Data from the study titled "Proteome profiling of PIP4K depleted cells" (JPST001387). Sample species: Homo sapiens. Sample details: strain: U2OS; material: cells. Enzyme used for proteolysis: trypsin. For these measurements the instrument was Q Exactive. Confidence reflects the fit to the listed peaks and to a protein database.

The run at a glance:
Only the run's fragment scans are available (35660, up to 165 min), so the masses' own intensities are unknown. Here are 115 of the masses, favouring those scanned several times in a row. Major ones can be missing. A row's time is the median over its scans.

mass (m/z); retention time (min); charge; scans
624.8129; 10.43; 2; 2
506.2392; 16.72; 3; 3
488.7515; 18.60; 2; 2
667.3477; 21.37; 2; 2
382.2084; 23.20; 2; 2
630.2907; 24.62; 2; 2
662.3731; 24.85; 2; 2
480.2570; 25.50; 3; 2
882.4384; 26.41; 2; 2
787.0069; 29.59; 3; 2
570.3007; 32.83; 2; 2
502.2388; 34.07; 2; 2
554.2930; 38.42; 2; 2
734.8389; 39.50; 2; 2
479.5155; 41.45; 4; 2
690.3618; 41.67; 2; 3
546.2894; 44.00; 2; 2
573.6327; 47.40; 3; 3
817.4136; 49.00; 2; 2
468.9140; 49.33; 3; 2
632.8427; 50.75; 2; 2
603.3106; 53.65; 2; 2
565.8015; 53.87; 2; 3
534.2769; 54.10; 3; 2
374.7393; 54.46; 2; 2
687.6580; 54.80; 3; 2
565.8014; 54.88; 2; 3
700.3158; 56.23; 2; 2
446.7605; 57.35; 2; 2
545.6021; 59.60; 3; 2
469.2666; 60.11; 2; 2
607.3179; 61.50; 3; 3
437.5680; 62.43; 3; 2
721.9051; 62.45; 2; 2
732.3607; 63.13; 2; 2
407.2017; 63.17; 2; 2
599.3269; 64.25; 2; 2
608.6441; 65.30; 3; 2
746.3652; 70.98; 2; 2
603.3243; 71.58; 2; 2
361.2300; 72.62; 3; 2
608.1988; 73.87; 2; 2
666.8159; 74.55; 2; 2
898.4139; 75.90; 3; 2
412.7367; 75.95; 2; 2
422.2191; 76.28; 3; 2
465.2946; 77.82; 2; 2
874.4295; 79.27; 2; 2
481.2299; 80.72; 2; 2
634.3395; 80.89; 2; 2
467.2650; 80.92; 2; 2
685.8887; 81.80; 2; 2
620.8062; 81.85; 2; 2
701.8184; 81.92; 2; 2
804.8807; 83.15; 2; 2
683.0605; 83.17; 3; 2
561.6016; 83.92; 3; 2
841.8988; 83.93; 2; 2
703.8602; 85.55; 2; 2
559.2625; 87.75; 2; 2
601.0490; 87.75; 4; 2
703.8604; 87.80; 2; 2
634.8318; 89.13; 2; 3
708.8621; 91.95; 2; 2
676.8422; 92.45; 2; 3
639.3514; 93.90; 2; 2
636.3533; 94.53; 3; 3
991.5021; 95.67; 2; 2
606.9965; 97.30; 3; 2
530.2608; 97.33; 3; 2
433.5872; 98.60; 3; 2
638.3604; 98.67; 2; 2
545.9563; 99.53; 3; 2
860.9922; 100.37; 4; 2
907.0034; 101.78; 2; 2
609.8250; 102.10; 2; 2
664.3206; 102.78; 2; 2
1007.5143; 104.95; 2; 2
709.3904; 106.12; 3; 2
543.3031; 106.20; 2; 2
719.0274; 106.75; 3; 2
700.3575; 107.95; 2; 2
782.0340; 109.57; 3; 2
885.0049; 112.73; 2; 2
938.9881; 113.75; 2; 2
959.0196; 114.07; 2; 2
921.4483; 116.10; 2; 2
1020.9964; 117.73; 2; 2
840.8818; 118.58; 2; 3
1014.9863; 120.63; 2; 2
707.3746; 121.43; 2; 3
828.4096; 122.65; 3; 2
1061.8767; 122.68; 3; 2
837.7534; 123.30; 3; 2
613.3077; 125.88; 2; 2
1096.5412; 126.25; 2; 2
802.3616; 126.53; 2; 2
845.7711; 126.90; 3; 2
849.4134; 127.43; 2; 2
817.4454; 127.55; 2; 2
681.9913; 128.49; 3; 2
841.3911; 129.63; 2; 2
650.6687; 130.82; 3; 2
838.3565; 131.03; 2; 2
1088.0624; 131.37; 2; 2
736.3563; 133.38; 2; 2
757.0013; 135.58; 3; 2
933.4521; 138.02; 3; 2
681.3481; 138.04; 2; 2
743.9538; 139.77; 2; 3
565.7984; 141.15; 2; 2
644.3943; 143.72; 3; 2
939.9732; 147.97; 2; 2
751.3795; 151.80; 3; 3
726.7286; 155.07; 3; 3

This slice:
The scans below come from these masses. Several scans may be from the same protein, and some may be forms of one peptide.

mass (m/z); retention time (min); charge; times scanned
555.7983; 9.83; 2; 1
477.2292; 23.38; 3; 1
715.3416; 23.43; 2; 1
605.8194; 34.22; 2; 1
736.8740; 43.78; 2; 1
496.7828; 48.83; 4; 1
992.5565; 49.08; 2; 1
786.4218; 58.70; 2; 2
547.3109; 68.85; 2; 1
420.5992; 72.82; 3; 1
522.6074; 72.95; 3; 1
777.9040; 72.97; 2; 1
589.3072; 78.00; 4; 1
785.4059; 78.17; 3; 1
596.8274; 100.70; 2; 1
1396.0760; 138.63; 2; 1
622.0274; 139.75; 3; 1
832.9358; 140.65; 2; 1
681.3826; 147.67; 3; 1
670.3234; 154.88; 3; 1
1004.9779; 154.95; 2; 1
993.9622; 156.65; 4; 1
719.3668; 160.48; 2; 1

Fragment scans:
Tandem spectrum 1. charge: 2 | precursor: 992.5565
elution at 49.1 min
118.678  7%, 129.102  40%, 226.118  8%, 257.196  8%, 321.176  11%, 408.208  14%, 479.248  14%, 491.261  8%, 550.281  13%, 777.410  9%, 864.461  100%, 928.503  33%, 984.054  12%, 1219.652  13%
Assignment: KKPAGPSVSELIVQAASSSK - probable
Annotated peaks: 321.18 [y3]; 408.21 [y4]; 479.25 [y5]; 550.28 [y6]; 777.41 [y8]; 1219.65 [y12]; 864.46 [y18^2]; 928.50 [y19^2]; 257.20 [b2]; 129.10 [y1-18]; 984.05 [precursor-17^2]; 226.12 [int(PAG)]

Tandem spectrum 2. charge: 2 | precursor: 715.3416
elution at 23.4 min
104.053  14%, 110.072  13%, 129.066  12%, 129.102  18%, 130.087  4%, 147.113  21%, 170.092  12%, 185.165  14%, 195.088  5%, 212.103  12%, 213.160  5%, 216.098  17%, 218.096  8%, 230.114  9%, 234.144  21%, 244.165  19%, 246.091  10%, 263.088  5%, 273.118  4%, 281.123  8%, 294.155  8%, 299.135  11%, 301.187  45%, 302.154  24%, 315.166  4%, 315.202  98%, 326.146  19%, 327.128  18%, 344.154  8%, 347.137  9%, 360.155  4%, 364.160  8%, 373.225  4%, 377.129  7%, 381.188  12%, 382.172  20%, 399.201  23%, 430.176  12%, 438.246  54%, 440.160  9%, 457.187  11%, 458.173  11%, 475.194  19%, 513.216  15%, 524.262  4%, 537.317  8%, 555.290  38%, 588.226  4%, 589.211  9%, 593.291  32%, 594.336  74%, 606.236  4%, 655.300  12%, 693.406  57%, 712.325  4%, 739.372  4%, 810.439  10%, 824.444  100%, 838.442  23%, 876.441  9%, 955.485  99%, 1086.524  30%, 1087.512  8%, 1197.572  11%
Assignment: AGTNMMMVGVHGPK - confident
Annotated peaks: 147.11 [y1]; 244.17 [y2]; 301.19 [y3]; 438.25 [y4]; 537.32 [y5]; 594.34 [y6]; 693.41 [y7]; 824.44 [y8]; 955.49 [y9]; 1086.52 [y10]; 129.07 [b2]; 230.11 [b3]; 344.15 [b4]; 475.19 [b5]; 606.24 [b6]; 129.10 [y1-18]; 130.09 [y1-17]; 212.10 [b3-18]; 326.15 [b4-18]; 327.13 [b4-17]; 457.19 [b5-18]; 458.17 [b5-17]; 588.23 [b6-18]; 589.21 [b6-17]; 195.09 [int(HG)]; 216.10 [int(TN)]; 218.10 [int(NM-28)]; 246.09 [int(NM)]; 263.09 [int(MM)]; 273.12 [int(GTN)]; 294.16 [int(GVH)]; 347.14 [int(TNM)]; 377.13 [int(NMM)]; 104.05 [imm(M)]; 110.07 [imm(H)]

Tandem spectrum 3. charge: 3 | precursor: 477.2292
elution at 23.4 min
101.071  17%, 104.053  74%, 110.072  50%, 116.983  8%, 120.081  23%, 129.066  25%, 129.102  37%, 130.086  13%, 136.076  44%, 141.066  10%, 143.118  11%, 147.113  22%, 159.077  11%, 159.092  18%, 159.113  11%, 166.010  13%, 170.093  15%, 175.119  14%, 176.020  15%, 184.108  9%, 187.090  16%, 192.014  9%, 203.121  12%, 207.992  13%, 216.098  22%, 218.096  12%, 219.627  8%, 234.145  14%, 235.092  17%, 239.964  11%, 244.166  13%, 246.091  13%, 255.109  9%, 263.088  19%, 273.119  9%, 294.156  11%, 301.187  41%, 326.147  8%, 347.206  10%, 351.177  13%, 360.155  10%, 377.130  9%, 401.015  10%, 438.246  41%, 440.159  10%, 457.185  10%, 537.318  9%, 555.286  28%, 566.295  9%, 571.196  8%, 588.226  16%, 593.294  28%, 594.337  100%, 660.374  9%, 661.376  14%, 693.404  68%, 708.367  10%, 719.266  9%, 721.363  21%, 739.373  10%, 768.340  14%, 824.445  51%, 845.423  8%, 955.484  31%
Same neutral mass as scan 2, at another charge and at about the same time. The peaks in common include that scan's y2, y3, y4, y5, y6, y7, y8 and y9.
Assignment: AGTNMMMVGVHGPK - confident
Annotated peaks: 147.11 [y1]; 244.17 [y2]; 301.19 [y3]; 438.25 [y4]; 219.63 [y4^2]; 537.32 [y5]; 594.34 [y6]; 693.40 [y7]; 347.21 [y7^2]; 824.45 [y8]; 955.48 [y9]; 129.07 [b2]; 129.10 [y1-18]; 130.09 [y1-17]; 326.15 [b4-18]; 457.19 [b5-18]; 588.23 [b6-18]; 719.27 [b7-18]; 101.07 [a2]; 141.07 [int(GT-18)]; 159.08 [int(GT)]; 216.10 [int(TN)]; 218.10 [int(NM-28)]; 235.09 [int(MM-28)]; 246.09 [int(NM)]; 255.11 [int(GTN-18)]; 263.09 [int(MM)]; 273.12 [int(GTN)]; 294.16 [int(GVH)]; 351.18 [int(GVHG)]; 377.13 [int(NMM)]; 104.05 [imm(M)]; 110.07 [imm(H)]

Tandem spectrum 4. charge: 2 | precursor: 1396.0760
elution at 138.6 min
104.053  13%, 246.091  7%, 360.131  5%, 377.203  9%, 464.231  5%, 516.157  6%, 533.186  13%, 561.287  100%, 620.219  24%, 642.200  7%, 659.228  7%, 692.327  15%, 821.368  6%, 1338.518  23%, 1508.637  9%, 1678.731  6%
Assignment: (ac)-MMNNSGYSDAGLGLGDETDEMPSTEK - probable
Annotated peaks: 377.20 [y3]; 464.23 [y4]; 561.29 [y5]; 692.33 [y6]; 821.37 [y7]; 1338.52 [y12]; 1508.64 [y14]; 1678.73 [y16]; 533.19 [b4]; 620.22 [b5]; 516.16 [b4-17]; 659.23 [b6-18]; 246.09 [int(MN)]; 360.13 [int(MNN)]; 104.05 [imm(M)]

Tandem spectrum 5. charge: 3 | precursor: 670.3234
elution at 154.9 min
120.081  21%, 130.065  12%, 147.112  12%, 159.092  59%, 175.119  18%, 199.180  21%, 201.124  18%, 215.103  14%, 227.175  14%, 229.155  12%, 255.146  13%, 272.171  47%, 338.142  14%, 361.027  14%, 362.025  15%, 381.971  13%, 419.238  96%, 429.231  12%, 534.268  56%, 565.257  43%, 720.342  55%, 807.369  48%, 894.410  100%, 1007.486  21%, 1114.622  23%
Assignment: VDLTDEESLLSSWDFPR - confident
Annotated peaks: 175.12 [y1]; 272.17 [y2]; 419.24 [y3]; 534.27 [y4]; 720.34 [y5]; 807.37 [y6]; 894.41 [y7]; 1007.49 [y8]; 215.10 [b2]; 429.23 [b4]; 255.15 [y2-17]; 199.18 [int(LL-28)]; 201.12 [int(SL)]; 227.18 [int(LL)]; 120.08 [imm(F)]; 159.09 [imm(W)]

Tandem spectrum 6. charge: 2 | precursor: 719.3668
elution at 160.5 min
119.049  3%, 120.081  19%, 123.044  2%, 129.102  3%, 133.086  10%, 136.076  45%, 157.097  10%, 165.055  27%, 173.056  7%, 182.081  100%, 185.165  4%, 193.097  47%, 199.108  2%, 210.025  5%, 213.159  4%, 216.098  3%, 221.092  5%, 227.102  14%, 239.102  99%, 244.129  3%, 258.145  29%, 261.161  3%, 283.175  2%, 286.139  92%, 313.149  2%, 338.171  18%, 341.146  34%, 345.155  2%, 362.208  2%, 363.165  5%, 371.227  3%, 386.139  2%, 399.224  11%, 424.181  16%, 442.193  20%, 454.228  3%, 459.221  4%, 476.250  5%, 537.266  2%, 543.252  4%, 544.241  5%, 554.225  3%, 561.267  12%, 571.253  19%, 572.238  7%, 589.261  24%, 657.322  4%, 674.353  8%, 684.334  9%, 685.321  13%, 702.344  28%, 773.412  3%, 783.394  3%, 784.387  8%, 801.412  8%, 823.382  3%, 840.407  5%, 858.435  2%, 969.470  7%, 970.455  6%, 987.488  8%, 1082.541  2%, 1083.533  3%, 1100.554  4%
Assignment: DGLLPENTFIVGY - confident
Annotated peaks: 182.08 [y1]; 239.10 [y2]; 338.17 [y3]; 173.06 [b2]; 286.14 [b3]; 399.22 [b4]; 840.41 [b8]; 1100.55 [b10]; 221.09 [y2-18]; 823.38 [b8-17]; 969.47 [b9-18]; 970.46 [b9-17]; 1082.54 [b10-18]; 1083.53 [b10-17]; 258.15 [a3]; 371.23 [a4]; 129.10 [int(VG-28)]; 157.10 [int(VG)]; 185.17 [int(IV-28)]; 199.11 [int(PE-28)]; 213.16 [int(IV)]; 216.10 [int(NT)]; 227.10 [int(PE)]; 261.16 [int(FI)]; 341.15 [int(PEN)]; 345.16 [int(NTF-18)]; 362.21 [int(TFI)]; 363.17 [int(NTF)]; 442.19 [int(PENT)]; 454.23 [int(LPEN)]; 476.25 [int(NTFI)]; 589.26 [int(PENTF)]; 702.34 [int(PENTFI)]; 120.08 [imm(F)]; 136.08 [imm(Y)]

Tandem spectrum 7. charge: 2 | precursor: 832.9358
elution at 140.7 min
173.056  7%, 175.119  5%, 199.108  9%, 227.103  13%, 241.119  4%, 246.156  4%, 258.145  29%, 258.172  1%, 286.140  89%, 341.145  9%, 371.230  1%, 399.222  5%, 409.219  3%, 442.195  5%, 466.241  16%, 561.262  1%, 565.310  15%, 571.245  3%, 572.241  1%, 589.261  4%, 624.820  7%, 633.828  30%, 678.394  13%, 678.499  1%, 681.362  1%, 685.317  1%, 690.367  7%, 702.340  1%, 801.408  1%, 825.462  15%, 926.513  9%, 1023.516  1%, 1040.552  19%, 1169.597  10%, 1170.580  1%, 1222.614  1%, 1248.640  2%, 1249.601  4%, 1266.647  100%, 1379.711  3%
Compared with scan 6, this peptide measures about 227.14 Da heavier. Recurring here: scan 6's b2, b3 and b4. Moved by the same mass: that scan's y1 to 409.22 (y3 here), y2 to 466.24 (y4 here), y3 to 565.31 (y5 here).
Assignment: DGLLPENTFIVGYAR - confident
Annotated peaks: 175.12 [y1]; 246.16 [y2]; 409.22 [y3]; 466.24 [y4]; 565.31 [y5]; 678.39 [y6]; 825.46 [y7]; 926.51 [y8]; 1040.55 [y9]; 1169.60 [y10]; 1266.65 [y11]; 633.83 [y11^2]; 690.37 [y12^2]; 173.06 [b2]; 286.14 [b3]; 399.22 [b4]; 1248.64 [y11-18]; 624.82 [y11-18^2]; 681.36 [y12-18^2]; 258.15 [a3]; 371.23 [a4]; 199.11 [int(PE-28)]; 227.10 [int(PE)]; 341.15 [int(PEN)]; 442.20 [int(PENT)]; 589.26 [int(PENTF)]

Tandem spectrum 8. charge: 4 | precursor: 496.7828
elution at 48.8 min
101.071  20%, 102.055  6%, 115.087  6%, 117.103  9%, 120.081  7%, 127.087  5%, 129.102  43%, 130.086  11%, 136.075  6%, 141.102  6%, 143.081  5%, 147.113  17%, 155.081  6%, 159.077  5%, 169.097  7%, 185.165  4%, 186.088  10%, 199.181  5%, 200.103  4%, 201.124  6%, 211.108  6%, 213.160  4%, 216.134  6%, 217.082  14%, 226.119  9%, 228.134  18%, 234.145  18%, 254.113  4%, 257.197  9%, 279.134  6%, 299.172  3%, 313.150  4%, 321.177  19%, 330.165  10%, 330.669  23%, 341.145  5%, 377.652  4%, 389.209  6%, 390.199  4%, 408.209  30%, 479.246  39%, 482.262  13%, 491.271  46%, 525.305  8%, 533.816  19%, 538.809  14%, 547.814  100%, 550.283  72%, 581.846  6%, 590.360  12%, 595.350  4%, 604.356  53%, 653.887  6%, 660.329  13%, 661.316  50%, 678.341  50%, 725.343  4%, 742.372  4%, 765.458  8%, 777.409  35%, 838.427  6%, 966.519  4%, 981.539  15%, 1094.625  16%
The same neutral mass as scan 1, at another charge and at about the same time. The peaks in common include scan 1's b2, y3, y4, y5, y6 and y8.
Assignment: KKPAGPSVSELIVQAASSSK - confident
Annotated peaks: 147.11 [y1]; 234.15 [y2]; 321.18 [y3]; 408.21 [y4]; 479.25 [y5]; 550.28 [y6]; 678.34 [y7]; 777.41 [y8]; 389.21 [y8^2]; 257.20 [b2]; 129.10 [b2^2]; 765.46 [b8]; 981.54 [b10]; 491.27 [b10^2]; 1094.63 [b11]; 547.81 [b11^2]; 604.36 [b12^2]; 653.89 [b13^2]; 130.09 [y1-17]; 216.13 [y2-18]; 390.20 [y4-18]; 660.33 [y7-18]; 661.32 [y7-17]; 330.67 [y7-18^2]; 482.26 [b10-18^2]; 538.81 [b11-18^2]; 595.35 [b12-18^2]; 115.09 [int(AA-28)]; 127.09 [int(GP-28)]; 141.10 [int(PA-28)]; 143.08 [int(AA)]; 155.08 [int(GP)]; 159.08 [int(AS)]; 169.10 [int(PA)]; 185.17 [int(IV-28)]; 200.10 [int(QA)]; 213.16 [int(IV)]; 217.08 [int(SE)]; 226.12 [int(PAG)]; 228.13 [int(VQ)]; 299.17 [int(VQA)]; 313.15 [int(AGPS)]; 330.17 [int(SEL)]; 101.07 [imm(Q)]; 102.06 [imm(E)]

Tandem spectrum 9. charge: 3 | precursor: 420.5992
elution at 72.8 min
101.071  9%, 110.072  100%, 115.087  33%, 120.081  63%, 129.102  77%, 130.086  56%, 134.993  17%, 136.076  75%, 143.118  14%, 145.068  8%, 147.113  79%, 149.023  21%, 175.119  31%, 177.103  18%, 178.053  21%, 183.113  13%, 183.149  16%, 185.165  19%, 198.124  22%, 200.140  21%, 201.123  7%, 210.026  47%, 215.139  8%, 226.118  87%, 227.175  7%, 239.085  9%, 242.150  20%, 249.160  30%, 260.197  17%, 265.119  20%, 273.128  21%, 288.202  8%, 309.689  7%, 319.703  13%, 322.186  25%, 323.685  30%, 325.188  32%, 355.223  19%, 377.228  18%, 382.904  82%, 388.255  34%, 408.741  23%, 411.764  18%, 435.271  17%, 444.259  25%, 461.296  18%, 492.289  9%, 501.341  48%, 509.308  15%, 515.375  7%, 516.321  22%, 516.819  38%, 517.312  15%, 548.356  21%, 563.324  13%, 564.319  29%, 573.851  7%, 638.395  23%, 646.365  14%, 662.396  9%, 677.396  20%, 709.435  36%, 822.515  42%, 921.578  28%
Assignment: LPQVLAHLGALK - confident
Annotated peaks: 147.11 [y1]; 260.20 [y2]; 388.26 [y4]; 501.34 [y5]; 638.40 [y6]; 319.70 [y6^2]; 709.44 [y7]; 355.22 [y7^2]; 822.52 [y8]; 411.76 [y8^2]; 921.58 [y9]; 461.30 [y9^2]; 573.85 [y11^2]; 382.90 [y11^3]; 129.10 [y1-18]; 130.09 [y1-17]; 516.82 [y10-17^2]; 492.29 [b10-17^2]; 183.15 [a2]; 242.15 [int(LGA)]; 322.19 [int(LAH)]; 325.19 [int(PQV)]; 435.27 [int(LAHL)]; 509.31 [int(PQVLA)]; 646.37 [int(PQVLAH)]; 101.07 [imm(Q)]; 110.07 [imm(H)]

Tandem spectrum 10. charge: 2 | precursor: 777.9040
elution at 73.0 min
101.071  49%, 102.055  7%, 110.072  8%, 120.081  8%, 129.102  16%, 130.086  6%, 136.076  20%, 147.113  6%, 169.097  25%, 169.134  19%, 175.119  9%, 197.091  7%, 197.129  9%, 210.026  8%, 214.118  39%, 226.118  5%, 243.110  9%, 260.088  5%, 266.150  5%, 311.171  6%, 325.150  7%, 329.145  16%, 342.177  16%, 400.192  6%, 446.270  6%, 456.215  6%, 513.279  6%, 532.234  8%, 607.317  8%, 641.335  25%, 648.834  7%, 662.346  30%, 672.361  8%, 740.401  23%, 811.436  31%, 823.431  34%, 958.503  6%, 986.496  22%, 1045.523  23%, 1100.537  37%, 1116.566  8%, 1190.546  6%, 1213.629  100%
Assignment: VNQPASFAVQLN(-nh3)GAR - likely
Annotated peaks: 175.12 [y1]; 400.19 [y4]; 513.28 [y5]; 641.34 [y6]; 740.40 [y7]; 811.44 [y8]; 958.50 [y9]; 1045.52 [y10]; 1116.57 [y11]; 1213.63 [y12]; 607.32 [y12^2]; 214.12 [b2]; 342.18 [b3]; 662.35 [y13-18^2]; 197.09 [b2-17]; 325.15 [b3-17]; 169.10 [int(PA)]; 226.12 [int(QP)]; 243.11 [int(NQ)]; 101.07 [imm(Q)]; 120.08 [imm(F)]

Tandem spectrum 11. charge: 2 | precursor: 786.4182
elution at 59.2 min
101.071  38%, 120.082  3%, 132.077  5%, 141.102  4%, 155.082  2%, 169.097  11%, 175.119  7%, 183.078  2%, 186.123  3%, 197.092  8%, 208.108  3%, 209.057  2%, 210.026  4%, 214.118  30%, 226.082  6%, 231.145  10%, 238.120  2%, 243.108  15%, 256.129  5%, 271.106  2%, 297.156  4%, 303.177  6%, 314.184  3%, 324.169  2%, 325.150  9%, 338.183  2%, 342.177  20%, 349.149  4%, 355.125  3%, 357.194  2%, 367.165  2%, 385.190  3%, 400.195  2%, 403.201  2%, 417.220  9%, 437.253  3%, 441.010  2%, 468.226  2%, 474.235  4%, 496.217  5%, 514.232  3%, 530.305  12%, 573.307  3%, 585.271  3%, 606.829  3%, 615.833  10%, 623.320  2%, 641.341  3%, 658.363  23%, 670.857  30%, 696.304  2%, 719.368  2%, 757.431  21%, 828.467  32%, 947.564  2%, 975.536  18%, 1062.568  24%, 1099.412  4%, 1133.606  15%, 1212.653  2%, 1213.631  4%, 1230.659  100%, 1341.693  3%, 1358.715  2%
Assignment: VNQPASFAVQLNGAR - confident
Annotated peaks: 175.12 [y1]; 303.18 [y3]; 417.22 [y4]; 530.31 [y5]; 658.36 [y6]; 757.43 [y7]; 828.47 [y8]; 975.54 [y9]; 1062.57 [y10]; 1133.61 [y11]; 1230.66 [y12]; 615.83 [y12^2]; 1358.72 [y13]; 214.12 [b2]; 342.18 [b3]; 400.20 [y4-17]; 641.34 [y6-17]; 1212.65 [y12-18]; 1213.63 [y12-17]; 606.83 [y12-18^2]; 1341.69 [y13-17]; 670.86 [y13-18^2]; 197.09 [b2-17]; 324.17 [b3-18]; 325.15 [b3-17]; 186.12 [a2]; 314.18 [a3]; 141.10 [int(PA-28)]; 169.10 [int(PA)]; 238.12 [int(PAS-18)]; 243.11 [int(NQ)]; 256.13 [int(PAS)]; 297.16 [int(QPA)]; 403.20 [int(PASF)]; 474.24 [int(PASFA)]; 573.31 [int(PASFAV)]; 101.07 [imm(Q)]; 120.08 [imm(F)]

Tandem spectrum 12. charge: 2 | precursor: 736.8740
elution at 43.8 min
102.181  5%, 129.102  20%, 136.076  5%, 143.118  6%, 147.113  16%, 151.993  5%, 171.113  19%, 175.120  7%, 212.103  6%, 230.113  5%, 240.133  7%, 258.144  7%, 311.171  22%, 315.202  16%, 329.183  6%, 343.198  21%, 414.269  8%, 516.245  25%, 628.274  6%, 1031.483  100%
Assignment: VASALPGMENVQEK - probable
Annotated peaks: 147.11 [y1]; 1031.48 [y9]; 516.25 [y9^2]; 171.11 [b2]; 258.14 [b3]; 329.18 [b4]; 129.10 [y1-18]; 240.13 [b3-18]; 311.17 [b4-18]; 143.12 [a2]; 212.10 [int(ASA-18)]; 230.11 [int(ASA)]; 343.20 [int(ASAL)]; 628.27 [int(PGMENV)]

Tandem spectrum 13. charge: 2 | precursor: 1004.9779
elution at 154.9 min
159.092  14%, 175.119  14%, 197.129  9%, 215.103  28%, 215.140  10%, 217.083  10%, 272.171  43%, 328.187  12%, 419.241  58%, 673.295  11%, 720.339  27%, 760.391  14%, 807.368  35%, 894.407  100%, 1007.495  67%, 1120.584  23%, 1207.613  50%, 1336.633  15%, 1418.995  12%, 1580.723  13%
Same neutral mass as scan 5, in a different charge state and at about the same time. Shared peaks include that scan's b2, y1, y2, y3, y5, y6, y7 and y8.
Assignment: VDLTDEESLLSSWDFPR - confident
Annotated peaks: 175.12 [y1]; 272.17 [y2]; 419.24 [y3]; 720.34 [y5]; 807.37 [y6]; 894.41 [y7]; 1007.50 [y8]; 1120.58 [y9]; 1207.61 [y10]; 1336.63 [y11]; 1580.72 [y13]; 215.10 [b2]; 328.19 [b3]; 673.30 [b6]; 197.13 [int(LT-18)]; 215.14 [int(LT)]; 217.08 [int(TD)]; 159.09 [imm(W)]

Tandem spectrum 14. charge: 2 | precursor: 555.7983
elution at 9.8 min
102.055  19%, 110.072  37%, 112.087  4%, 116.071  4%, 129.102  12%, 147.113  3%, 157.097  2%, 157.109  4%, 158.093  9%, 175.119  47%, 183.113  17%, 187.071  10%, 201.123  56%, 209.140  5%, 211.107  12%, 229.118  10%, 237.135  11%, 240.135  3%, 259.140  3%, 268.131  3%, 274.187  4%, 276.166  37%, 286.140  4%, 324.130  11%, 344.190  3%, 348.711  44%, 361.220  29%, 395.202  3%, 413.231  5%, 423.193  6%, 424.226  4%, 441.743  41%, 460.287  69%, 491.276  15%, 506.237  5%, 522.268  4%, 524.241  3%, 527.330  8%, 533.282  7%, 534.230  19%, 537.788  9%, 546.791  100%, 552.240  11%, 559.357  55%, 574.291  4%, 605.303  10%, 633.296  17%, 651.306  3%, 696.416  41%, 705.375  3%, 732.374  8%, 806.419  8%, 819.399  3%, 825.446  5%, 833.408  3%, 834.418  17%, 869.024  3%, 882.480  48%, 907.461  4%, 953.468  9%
Assignment: EVGEHVVSVR - confident
Annotated peaks: 175.12 [y1]; 274.19 [y2]; 361.22 [y3]; 460.29 [y4]; 559.36 [y5]; 696.42 [y6]; 348.71 [y6^2]; 413.23 [y7^2]; 882.48 [y8]; 441.74 [y8^2]; 491.28 [y9^2]; 229.12 [b2]; 286.14 [b3]; 552.24 [b5]; 651.31 [b6]; 157.11 [y1-18]; 158.09 [y1-17]; 344.19 [y3-17]; 211.11 [b2-18]; 268.13 [b3-18]; 534.23 [b5-18]; 633.30 [b6-18]; 732.37 [b7-18]; 819.40 [b8-18]; 102.06 [a1]; 201.12 [a2]; 546.79 [precursor-18^2]; 129.10 [int(VG-28)]; 157.10 [int(VG)]; 187.07 [int(GE)]; 209.14 [int(HV-28)]; 237.14 [int(HV)]; 324.13 [int(GEH)]; 110.07 [imm(H)]; 112.09 [imm(R-17)]

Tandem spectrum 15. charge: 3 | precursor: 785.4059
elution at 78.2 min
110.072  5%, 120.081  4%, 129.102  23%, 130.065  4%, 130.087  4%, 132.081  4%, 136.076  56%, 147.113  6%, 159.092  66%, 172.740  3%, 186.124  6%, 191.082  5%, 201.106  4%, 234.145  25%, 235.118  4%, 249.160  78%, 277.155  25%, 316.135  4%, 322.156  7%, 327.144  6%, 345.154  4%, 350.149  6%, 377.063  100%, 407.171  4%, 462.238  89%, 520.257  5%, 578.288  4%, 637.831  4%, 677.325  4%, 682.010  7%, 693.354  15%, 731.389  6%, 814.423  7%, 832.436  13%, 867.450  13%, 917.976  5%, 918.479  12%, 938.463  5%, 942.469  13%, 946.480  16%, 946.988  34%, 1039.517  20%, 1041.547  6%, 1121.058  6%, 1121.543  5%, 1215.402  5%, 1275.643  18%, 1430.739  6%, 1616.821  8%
Assignment: IYWGTATTGKPHVAYFVPMSK - confident
Annotated peaks: 147.11 [y1]; 234.15 [y2]; 462.24 [y4]; 942.47 [y8]; 1041.55 [y9]; 1275.64 [y11]; 867.45 [y16^2]; 917.98 [y17^2]; 946.48 [y18^2]; 1039.52 [y19^2]; 693.35 [y19^3]; 1121.06 [y20^2]; 277.16 [b2]; 520.26 [b4]; 946.99 [b17^2]; 129.10 [y1-18]; 130.09 [y1-17]; 938.46 [b17-17^2]; 249.16 [a2]; 186.12 [int(GK)]; 235.12 [int(PH)]; 316.14 [int(PMS)]; 322.16 [int(YW-28)]; 327.14 [int(WGT-18)]; 345.15 [int(WGT)]; 350.15 [int(YW)]; 407.17 [int(YWG)]; 110.07 [imm(H)]; 120.08 [imm(F)]; 136.08 [imm(Y)]; 159.09 [imm(W)]

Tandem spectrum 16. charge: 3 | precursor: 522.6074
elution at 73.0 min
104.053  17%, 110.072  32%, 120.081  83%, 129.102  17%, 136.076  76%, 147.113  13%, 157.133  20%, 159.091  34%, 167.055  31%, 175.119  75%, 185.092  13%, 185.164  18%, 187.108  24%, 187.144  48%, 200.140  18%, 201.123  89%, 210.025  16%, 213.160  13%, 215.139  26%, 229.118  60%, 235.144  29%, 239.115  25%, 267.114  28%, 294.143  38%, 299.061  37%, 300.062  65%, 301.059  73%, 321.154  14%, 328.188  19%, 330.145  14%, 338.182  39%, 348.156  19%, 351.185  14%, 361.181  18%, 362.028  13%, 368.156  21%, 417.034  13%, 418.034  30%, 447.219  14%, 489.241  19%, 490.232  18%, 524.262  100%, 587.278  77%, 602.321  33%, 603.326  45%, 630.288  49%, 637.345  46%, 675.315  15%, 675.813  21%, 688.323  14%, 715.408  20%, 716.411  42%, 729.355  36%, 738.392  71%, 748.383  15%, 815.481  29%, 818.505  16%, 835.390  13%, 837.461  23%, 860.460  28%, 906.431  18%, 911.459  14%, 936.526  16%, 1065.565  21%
Assignment: VYTHEVVTLWYR - confident
Annotated peaks: 175.12 [y1]; 338.18 [y2]; 524.26 [y3]; 637.35 [y4]; 738.39 [y5]; 837.46 [y6]; 936.53 [y7]; 1065.57 [y8]; 630.29 [b5]; 729.36 [b6]; 321.15 [y2-17]; 911.46 [b8-18]; 235.14 [a2]; 328.19 [int(EVV)]; 368.16 [int(THE)]; 110.07 [imm(H)]; 136.08 [imm(Y)]; 159.09 [imm(W)]

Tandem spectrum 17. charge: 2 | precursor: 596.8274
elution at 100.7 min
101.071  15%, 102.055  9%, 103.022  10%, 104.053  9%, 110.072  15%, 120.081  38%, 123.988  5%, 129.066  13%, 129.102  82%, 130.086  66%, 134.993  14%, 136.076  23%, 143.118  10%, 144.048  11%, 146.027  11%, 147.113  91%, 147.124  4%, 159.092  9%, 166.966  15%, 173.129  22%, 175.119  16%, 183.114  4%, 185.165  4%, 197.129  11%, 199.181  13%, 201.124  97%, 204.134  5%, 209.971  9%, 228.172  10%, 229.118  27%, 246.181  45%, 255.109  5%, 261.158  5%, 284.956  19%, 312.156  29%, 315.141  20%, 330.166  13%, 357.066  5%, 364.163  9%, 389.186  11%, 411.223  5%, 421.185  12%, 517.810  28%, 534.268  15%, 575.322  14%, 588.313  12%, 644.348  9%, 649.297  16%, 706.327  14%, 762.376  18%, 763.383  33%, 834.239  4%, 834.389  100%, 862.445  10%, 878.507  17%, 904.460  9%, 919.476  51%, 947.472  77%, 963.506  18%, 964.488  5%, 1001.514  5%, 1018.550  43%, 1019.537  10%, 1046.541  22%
Assignment: no peptide assigned

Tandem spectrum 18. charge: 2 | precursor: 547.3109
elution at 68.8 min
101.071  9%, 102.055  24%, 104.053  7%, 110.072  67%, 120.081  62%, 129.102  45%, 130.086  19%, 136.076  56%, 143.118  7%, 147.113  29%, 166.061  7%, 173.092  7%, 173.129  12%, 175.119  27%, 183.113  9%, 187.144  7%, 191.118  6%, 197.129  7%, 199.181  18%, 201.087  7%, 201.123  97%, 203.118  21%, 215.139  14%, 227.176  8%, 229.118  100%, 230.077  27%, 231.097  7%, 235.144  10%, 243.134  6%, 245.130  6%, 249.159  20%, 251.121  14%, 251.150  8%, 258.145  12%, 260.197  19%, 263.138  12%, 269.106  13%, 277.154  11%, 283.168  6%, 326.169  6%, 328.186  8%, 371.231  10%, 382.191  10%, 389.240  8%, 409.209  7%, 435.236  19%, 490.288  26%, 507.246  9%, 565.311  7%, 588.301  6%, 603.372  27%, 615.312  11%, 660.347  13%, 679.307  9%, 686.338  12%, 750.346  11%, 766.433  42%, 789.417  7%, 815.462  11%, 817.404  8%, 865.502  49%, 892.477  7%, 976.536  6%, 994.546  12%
Assignment: VEVYLTELK - confident
Annotated peaks: 147.11 [y1]; 260.20 [y2]; 389.24 [y3]; 490.29 [y4]; 603.37 [y5]; 766.43 [y6]; 865.50 [y7]; 994.55 [y8]; 229.12 [b2]; 328.19 [b3]; 129.10 [y1-18]; 130.09 [y1-17]; 371.23 [y3-18]; 976.54 [y8-18]; 201.12 [a2]; 187.14 [int(LT-28)]; 197.13 [int(LT-18)]; 215.14 [int(LT)]; 231.10 [int(TE)]; 235.14 [int(VY-28)]; 243.13 [int(EL)]; 249.16 [int(YL-28)]; 263.14 [int(VY)]; 277.15 [int(YL)]; 507.25 [int(YLTE)]; 102.06 [imm(E)]; 136.08 [imm(Y)]

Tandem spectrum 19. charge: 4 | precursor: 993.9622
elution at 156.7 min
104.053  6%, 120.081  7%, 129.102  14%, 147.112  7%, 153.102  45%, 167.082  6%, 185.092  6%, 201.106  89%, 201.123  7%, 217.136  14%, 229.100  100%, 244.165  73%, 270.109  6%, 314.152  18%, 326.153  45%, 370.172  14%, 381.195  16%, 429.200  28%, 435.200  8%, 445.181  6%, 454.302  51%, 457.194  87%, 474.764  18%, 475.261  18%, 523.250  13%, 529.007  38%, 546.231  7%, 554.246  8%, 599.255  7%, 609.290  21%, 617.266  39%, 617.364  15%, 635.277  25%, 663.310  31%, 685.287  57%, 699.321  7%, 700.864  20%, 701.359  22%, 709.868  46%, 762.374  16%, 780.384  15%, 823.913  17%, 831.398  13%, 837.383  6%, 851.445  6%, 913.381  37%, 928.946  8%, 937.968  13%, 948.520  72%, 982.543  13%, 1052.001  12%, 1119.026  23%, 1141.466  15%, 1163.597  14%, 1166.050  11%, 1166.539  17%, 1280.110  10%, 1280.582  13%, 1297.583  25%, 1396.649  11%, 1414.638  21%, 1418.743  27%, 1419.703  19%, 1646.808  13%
Assignment: GGSGGFTAPVGGPDGTVPMPMPMPMPMPSANTPFSYPLPK - probable
Annotated peaks: 147.11 [y1]; 244.17 [y2]; 454.30 [y4]; 617.36 [y5]; 948.52 [y8]; 474.76 [y8^2]; 1163.60 [y10]; 1418.74 [y13]; 709.87 [y13^2]; 1646.81 [y15]; 823.91 [y15^2]; 937.97 [y17^2]; 1052.00 [y19^2]; 1166.05 [y21^2]; 1280.11 [y23^2]; 635.28 [b8]; 831.40 [b10]; 1414.64 [b17]; 129.10 [y1-18]; 700.86 [y13-18^2]; 701.36 [y13-17^2]; 928.95 [y17-18^2]; 445.18 [b6-18]; 546.23 [b7-18]; 617.27 [b8-18]; 1297.58 [b16-18]; 1396.65 [b17-18]; 167.08 [int(PS-18)]; 185.09 [int(PS)]; 201.11 [int(PM-28)]; 201.12 [int(TV)]; 229.10 [int(PM)]; 270.11 [int(GPD)]; 326.15 [int(PMP)]; 370.17 [int(PSAN)]; 457.19 [int(PMPM)]; 523.25 [int(PVGGPD)]; 554.25 [int(PMPMP)]; 685.29 [int(PMPMPM)]; 104.05 [imm(M)]; 120.08 [imm(F)]; 475.26 [y8^2 13C]

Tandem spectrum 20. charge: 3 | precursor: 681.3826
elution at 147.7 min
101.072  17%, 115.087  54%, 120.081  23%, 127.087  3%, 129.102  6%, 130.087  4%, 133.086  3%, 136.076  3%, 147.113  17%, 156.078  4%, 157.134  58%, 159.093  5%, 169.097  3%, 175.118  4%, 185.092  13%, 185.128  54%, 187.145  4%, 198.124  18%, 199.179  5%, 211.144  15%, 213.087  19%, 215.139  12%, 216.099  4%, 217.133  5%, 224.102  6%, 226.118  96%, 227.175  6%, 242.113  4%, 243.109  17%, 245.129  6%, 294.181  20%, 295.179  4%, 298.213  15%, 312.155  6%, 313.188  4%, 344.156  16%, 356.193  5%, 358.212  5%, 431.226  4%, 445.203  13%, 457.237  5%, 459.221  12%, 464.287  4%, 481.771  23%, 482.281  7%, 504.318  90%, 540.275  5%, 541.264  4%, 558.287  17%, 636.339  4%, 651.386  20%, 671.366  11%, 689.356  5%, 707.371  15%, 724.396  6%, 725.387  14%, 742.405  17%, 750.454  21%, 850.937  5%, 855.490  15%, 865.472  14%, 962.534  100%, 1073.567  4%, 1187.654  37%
Assignment: ALLTTNQLPQPDVFPLFK - confident
Annotated peaks: 147.11 [y1]; 294.18 [y2]; 504.32 [y4]; 651.39 [y5]; 750.45 [y6]; 962.53 [y8]; 481.77 [y8^2]; 1187.65 [y10]; 185.13 [b2]; 298.21 [b3]; 742.41 [b7]; 855.49 [b8]; 129.10 [y1-18]; 130.09 [y1-17]; 1073.57 [y9-17]; 724.40 [b7-18]; 725.39 [b7-17]; 157.13 [a2]; 185.09 [int(PD-28)]; 187.15 [int(LT-28)]; 198.12 [int(PQ-28)]; 199.18 [int(LL-28)]; 211.14 [int(LP)]; 213.09 [int(PD)]; 215.14 [int(LT)]; 216.10 [int(TN)]; 217.13 [int(FP-28)]; 226.12 [int(PQ)]; 227.18 [int(LL)]; 243.11 [int(NQ)]; 245.13 [int(FP)]; 312.16 [int(PDV)]; 344.16 [int(TNQ)]; 356.19 [int(NQL)]; 358.21 [int(FPL)]; 445.20 [int(TTNQ)]; 457.24 [int(TNQL)]; 459.22 [int(PDVF)]; 101.07 [imm(Q)]; 120.08 [imm(F)]

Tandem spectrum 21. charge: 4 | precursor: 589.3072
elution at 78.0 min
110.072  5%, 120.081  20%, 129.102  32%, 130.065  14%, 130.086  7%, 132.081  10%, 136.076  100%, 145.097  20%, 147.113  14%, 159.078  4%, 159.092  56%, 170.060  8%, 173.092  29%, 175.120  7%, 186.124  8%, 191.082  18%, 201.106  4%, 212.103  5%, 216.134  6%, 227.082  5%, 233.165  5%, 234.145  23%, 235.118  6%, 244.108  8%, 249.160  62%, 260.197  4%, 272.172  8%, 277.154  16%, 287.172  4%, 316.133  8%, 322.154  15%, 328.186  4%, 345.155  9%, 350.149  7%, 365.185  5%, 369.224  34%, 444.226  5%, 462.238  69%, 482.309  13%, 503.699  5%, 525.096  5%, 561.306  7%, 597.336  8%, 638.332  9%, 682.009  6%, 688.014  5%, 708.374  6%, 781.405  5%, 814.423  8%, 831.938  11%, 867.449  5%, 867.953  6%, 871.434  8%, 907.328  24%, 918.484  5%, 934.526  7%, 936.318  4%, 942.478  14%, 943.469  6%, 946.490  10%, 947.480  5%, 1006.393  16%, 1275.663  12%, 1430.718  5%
The same neutral mass as scan 15, in a different charge state and at about the same time. Recurring here: scan 15's b2, y1, y2, y4, y8, y11, y16^2 and y18^2.
Assignment: IYWGTATTGKPHVAYFVPMSK - confident
Annotated peaks: 147.11 [y1]; 234.15 [y2]; 365.19 [y3]; 462.24 [y4]; 561.31 [y5]; 708.37 [y6]; 871.43 [y7]; 942.48 [y8]; 1275.66 [y11]; 638.33 [y11^2]; 781.41 [y14^2]; 831.94 [y15^2]; 867.45 [y16^2]; 946.49 [y18^2]; 277.15 [b2]; 129.10 [y1-18]; 130.09 [y1-17]; 216.13 [y2-18]; 444.23 [y4-18]; 249.16 [a2]; 145.10 [int(TA-28)]; 159.08 [int(GT)]; 173.09 [int(TA)]; 186.12 [int(GK)]; 235.12 [int(PH)]; 244.11 [int(WG)]; 287.17 [int(TGK)]; 316.13 [int(PMS)]; 322.15 [int(YW-28)]; 345.16 [int(WGT)]; 350.15 [int(YW)]; 110.07 [imm(H)]; 120.08 [imm(F)]; 136.08 [imm(Y)]; 159.09 [imm(W)]; 867.95 [y16^2 13C]

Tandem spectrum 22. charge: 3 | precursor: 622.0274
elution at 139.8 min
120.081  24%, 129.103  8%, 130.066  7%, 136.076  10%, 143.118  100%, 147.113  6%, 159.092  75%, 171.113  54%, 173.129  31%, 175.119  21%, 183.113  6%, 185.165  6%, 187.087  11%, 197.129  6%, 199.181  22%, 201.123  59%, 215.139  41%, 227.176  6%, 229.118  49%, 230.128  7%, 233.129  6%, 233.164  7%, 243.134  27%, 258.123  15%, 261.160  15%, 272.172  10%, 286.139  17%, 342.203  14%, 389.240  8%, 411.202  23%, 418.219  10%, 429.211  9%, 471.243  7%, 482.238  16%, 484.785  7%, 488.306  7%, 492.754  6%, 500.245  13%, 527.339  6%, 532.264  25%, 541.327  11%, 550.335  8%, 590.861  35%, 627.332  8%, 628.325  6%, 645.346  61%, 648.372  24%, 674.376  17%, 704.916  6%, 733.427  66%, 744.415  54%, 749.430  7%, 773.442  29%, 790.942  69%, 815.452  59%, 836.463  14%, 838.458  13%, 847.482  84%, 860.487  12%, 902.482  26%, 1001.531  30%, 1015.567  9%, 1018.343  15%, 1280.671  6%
Assignment: AVLDGLDVLLAQEVRPR - confident
Annotated peaks: 175.12 [y1]; 272.17 [y2]; 527.34 [y4]; 484.79 [y8^2]; 541.33 [y9^2]; 590.86 [y10^2]; 648.37 [y11^2]; 704.92 [y12^2]; 733.43 [y13^2]; 790.94 [y14^2]; 847.48 [y15^2]; 171.11 [b2]; 838.46 [y7-17]; 143.12 [a2]; 286.14 [int(LDG)]
Likely also present: ELWAVLNGWR (2+), giving 243.13 [b2]; 418.22 [y3]; 429.21 [b3]; 532.26 [y4]; 645.35 [y5]; 744.42 [y6]; 815.45 [y7]; 1001.53 [y8]

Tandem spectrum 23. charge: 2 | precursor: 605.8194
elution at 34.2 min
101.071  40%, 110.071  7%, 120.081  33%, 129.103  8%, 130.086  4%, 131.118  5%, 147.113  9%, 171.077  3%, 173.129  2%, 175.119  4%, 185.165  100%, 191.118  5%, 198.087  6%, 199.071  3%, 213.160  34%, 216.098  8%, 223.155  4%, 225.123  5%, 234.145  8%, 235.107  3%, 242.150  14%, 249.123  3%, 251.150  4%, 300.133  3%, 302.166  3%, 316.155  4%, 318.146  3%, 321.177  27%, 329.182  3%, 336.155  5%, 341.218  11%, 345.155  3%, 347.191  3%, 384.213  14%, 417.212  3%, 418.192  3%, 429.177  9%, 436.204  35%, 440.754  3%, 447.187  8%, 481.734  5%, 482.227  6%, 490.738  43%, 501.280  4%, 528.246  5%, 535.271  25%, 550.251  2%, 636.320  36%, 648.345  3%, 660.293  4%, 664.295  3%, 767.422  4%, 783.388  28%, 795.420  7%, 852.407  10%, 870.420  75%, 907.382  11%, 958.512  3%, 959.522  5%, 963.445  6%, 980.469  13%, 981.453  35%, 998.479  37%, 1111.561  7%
Assignment: VLQSFTVDSSK - confident
Annotated peaks: 147.11 [y1]; 234.15 [y2]; 321.18 [y3]; 436.20 [y4]; 535.27 [y5]; 636.32 [y6]; 783.39 [y7]; 870.42 [y8]; 998.48 [y9]; 1111.56 [y10]; 213.16 [b2]; 341.22 [b3]; 129.10 [y1-18]; 130.09 [y1-17]; 418.19 [y4-18]; 852.41 [y8-18]; 980.47 [y9-18]; 981.45 [y9-17]; 490.74 [y9-18^2]; 185.17 [a2]; 198.09 [int(QS-18)]; 216.10 [int(QS)]; 235.11 [int(SF)]; 242.15 [int(LQ)]; 249.12 [int(FT)]; 318.15 [int(SFT-18)]; 329.18 [int(LQS)]; 336.16 [int(SFT)]; 101.07 [imm(Q)]; 120.08 [imm(F)]

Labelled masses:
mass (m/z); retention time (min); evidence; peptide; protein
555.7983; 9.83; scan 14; EVGEHVVSVR; FLNC
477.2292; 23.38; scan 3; AGTNMMMVGVHGPK; FLNC
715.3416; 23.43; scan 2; AGTNMMMVGVHGPK; FLNC
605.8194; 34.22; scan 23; VLQSFTVDSSK; FLNB
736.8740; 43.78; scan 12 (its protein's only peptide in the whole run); VASALPGMENVQEK; RAB6B (rests on one peptide)
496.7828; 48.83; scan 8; KKPAGPSVSELIVQAASSSK; H1-1
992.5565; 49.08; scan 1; KKPAGPSVSELIVQAASSSK; H1-1
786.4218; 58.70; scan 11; VNQPASFAVQLNGAR; FLNC
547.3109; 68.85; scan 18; VEVYLTELK; USP15
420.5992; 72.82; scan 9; LPQVLAHLGALK; QNG1
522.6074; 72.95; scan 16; VYTHEVVTLWYR; CDK1
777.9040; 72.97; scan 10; VNQPASFAVQLN(-nh3)GAR (uncertain); FLNC, if the peptide is right
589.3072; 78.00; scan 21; IYWGTATTGKPHVAYFVPMSK; YARS1
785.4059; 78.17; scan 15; IYWGTATTGKPHVAYFVPMSK; YARS1
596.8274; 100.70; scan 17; unknown; -
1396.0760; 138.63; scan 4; (ac)-MMNNSGYSDAGLGLGDETDEMPSTEK; FLNC
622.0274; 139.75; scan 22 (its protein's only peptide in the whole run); AVLDGLDVLLAQEVRPR; PRAME (rests on one peptide)
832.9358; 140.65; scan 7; DGLLPENTFIVGYAR; G6PD
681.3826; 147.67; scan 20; ALLTTNQLPQPDVFPLFK; AATF
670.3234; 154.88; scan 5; VDLTDEESLLSSWDFPR; MAGEB2
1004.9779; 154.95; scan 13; VDLTDEESLLSSWDFPR; MAGEB2
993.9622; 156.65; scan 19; GGSGGFTAPVGGPDGTVPMPMPMPMPMPSANTPFSYPLPK; a variant or close relative of IST1
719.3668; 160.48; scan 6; DGLLPENTFIVGY; G6PD

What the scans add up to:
- Scans 2, 3, 4, 11 and 14: 4 peptides of Filamin-C (FLNC, Q14315). These scans cover residues 1-26, 2009-2018, 2423-2437 and 2663-2676 of its 2725 residues. Scan 10 may belong here too.
- Scans 6 and 7: 2 peptides of Glucose-6-phosphate 1-dehydrogenase (G6PD, P11413). These scans cover residues 58-72 of its 515 residues.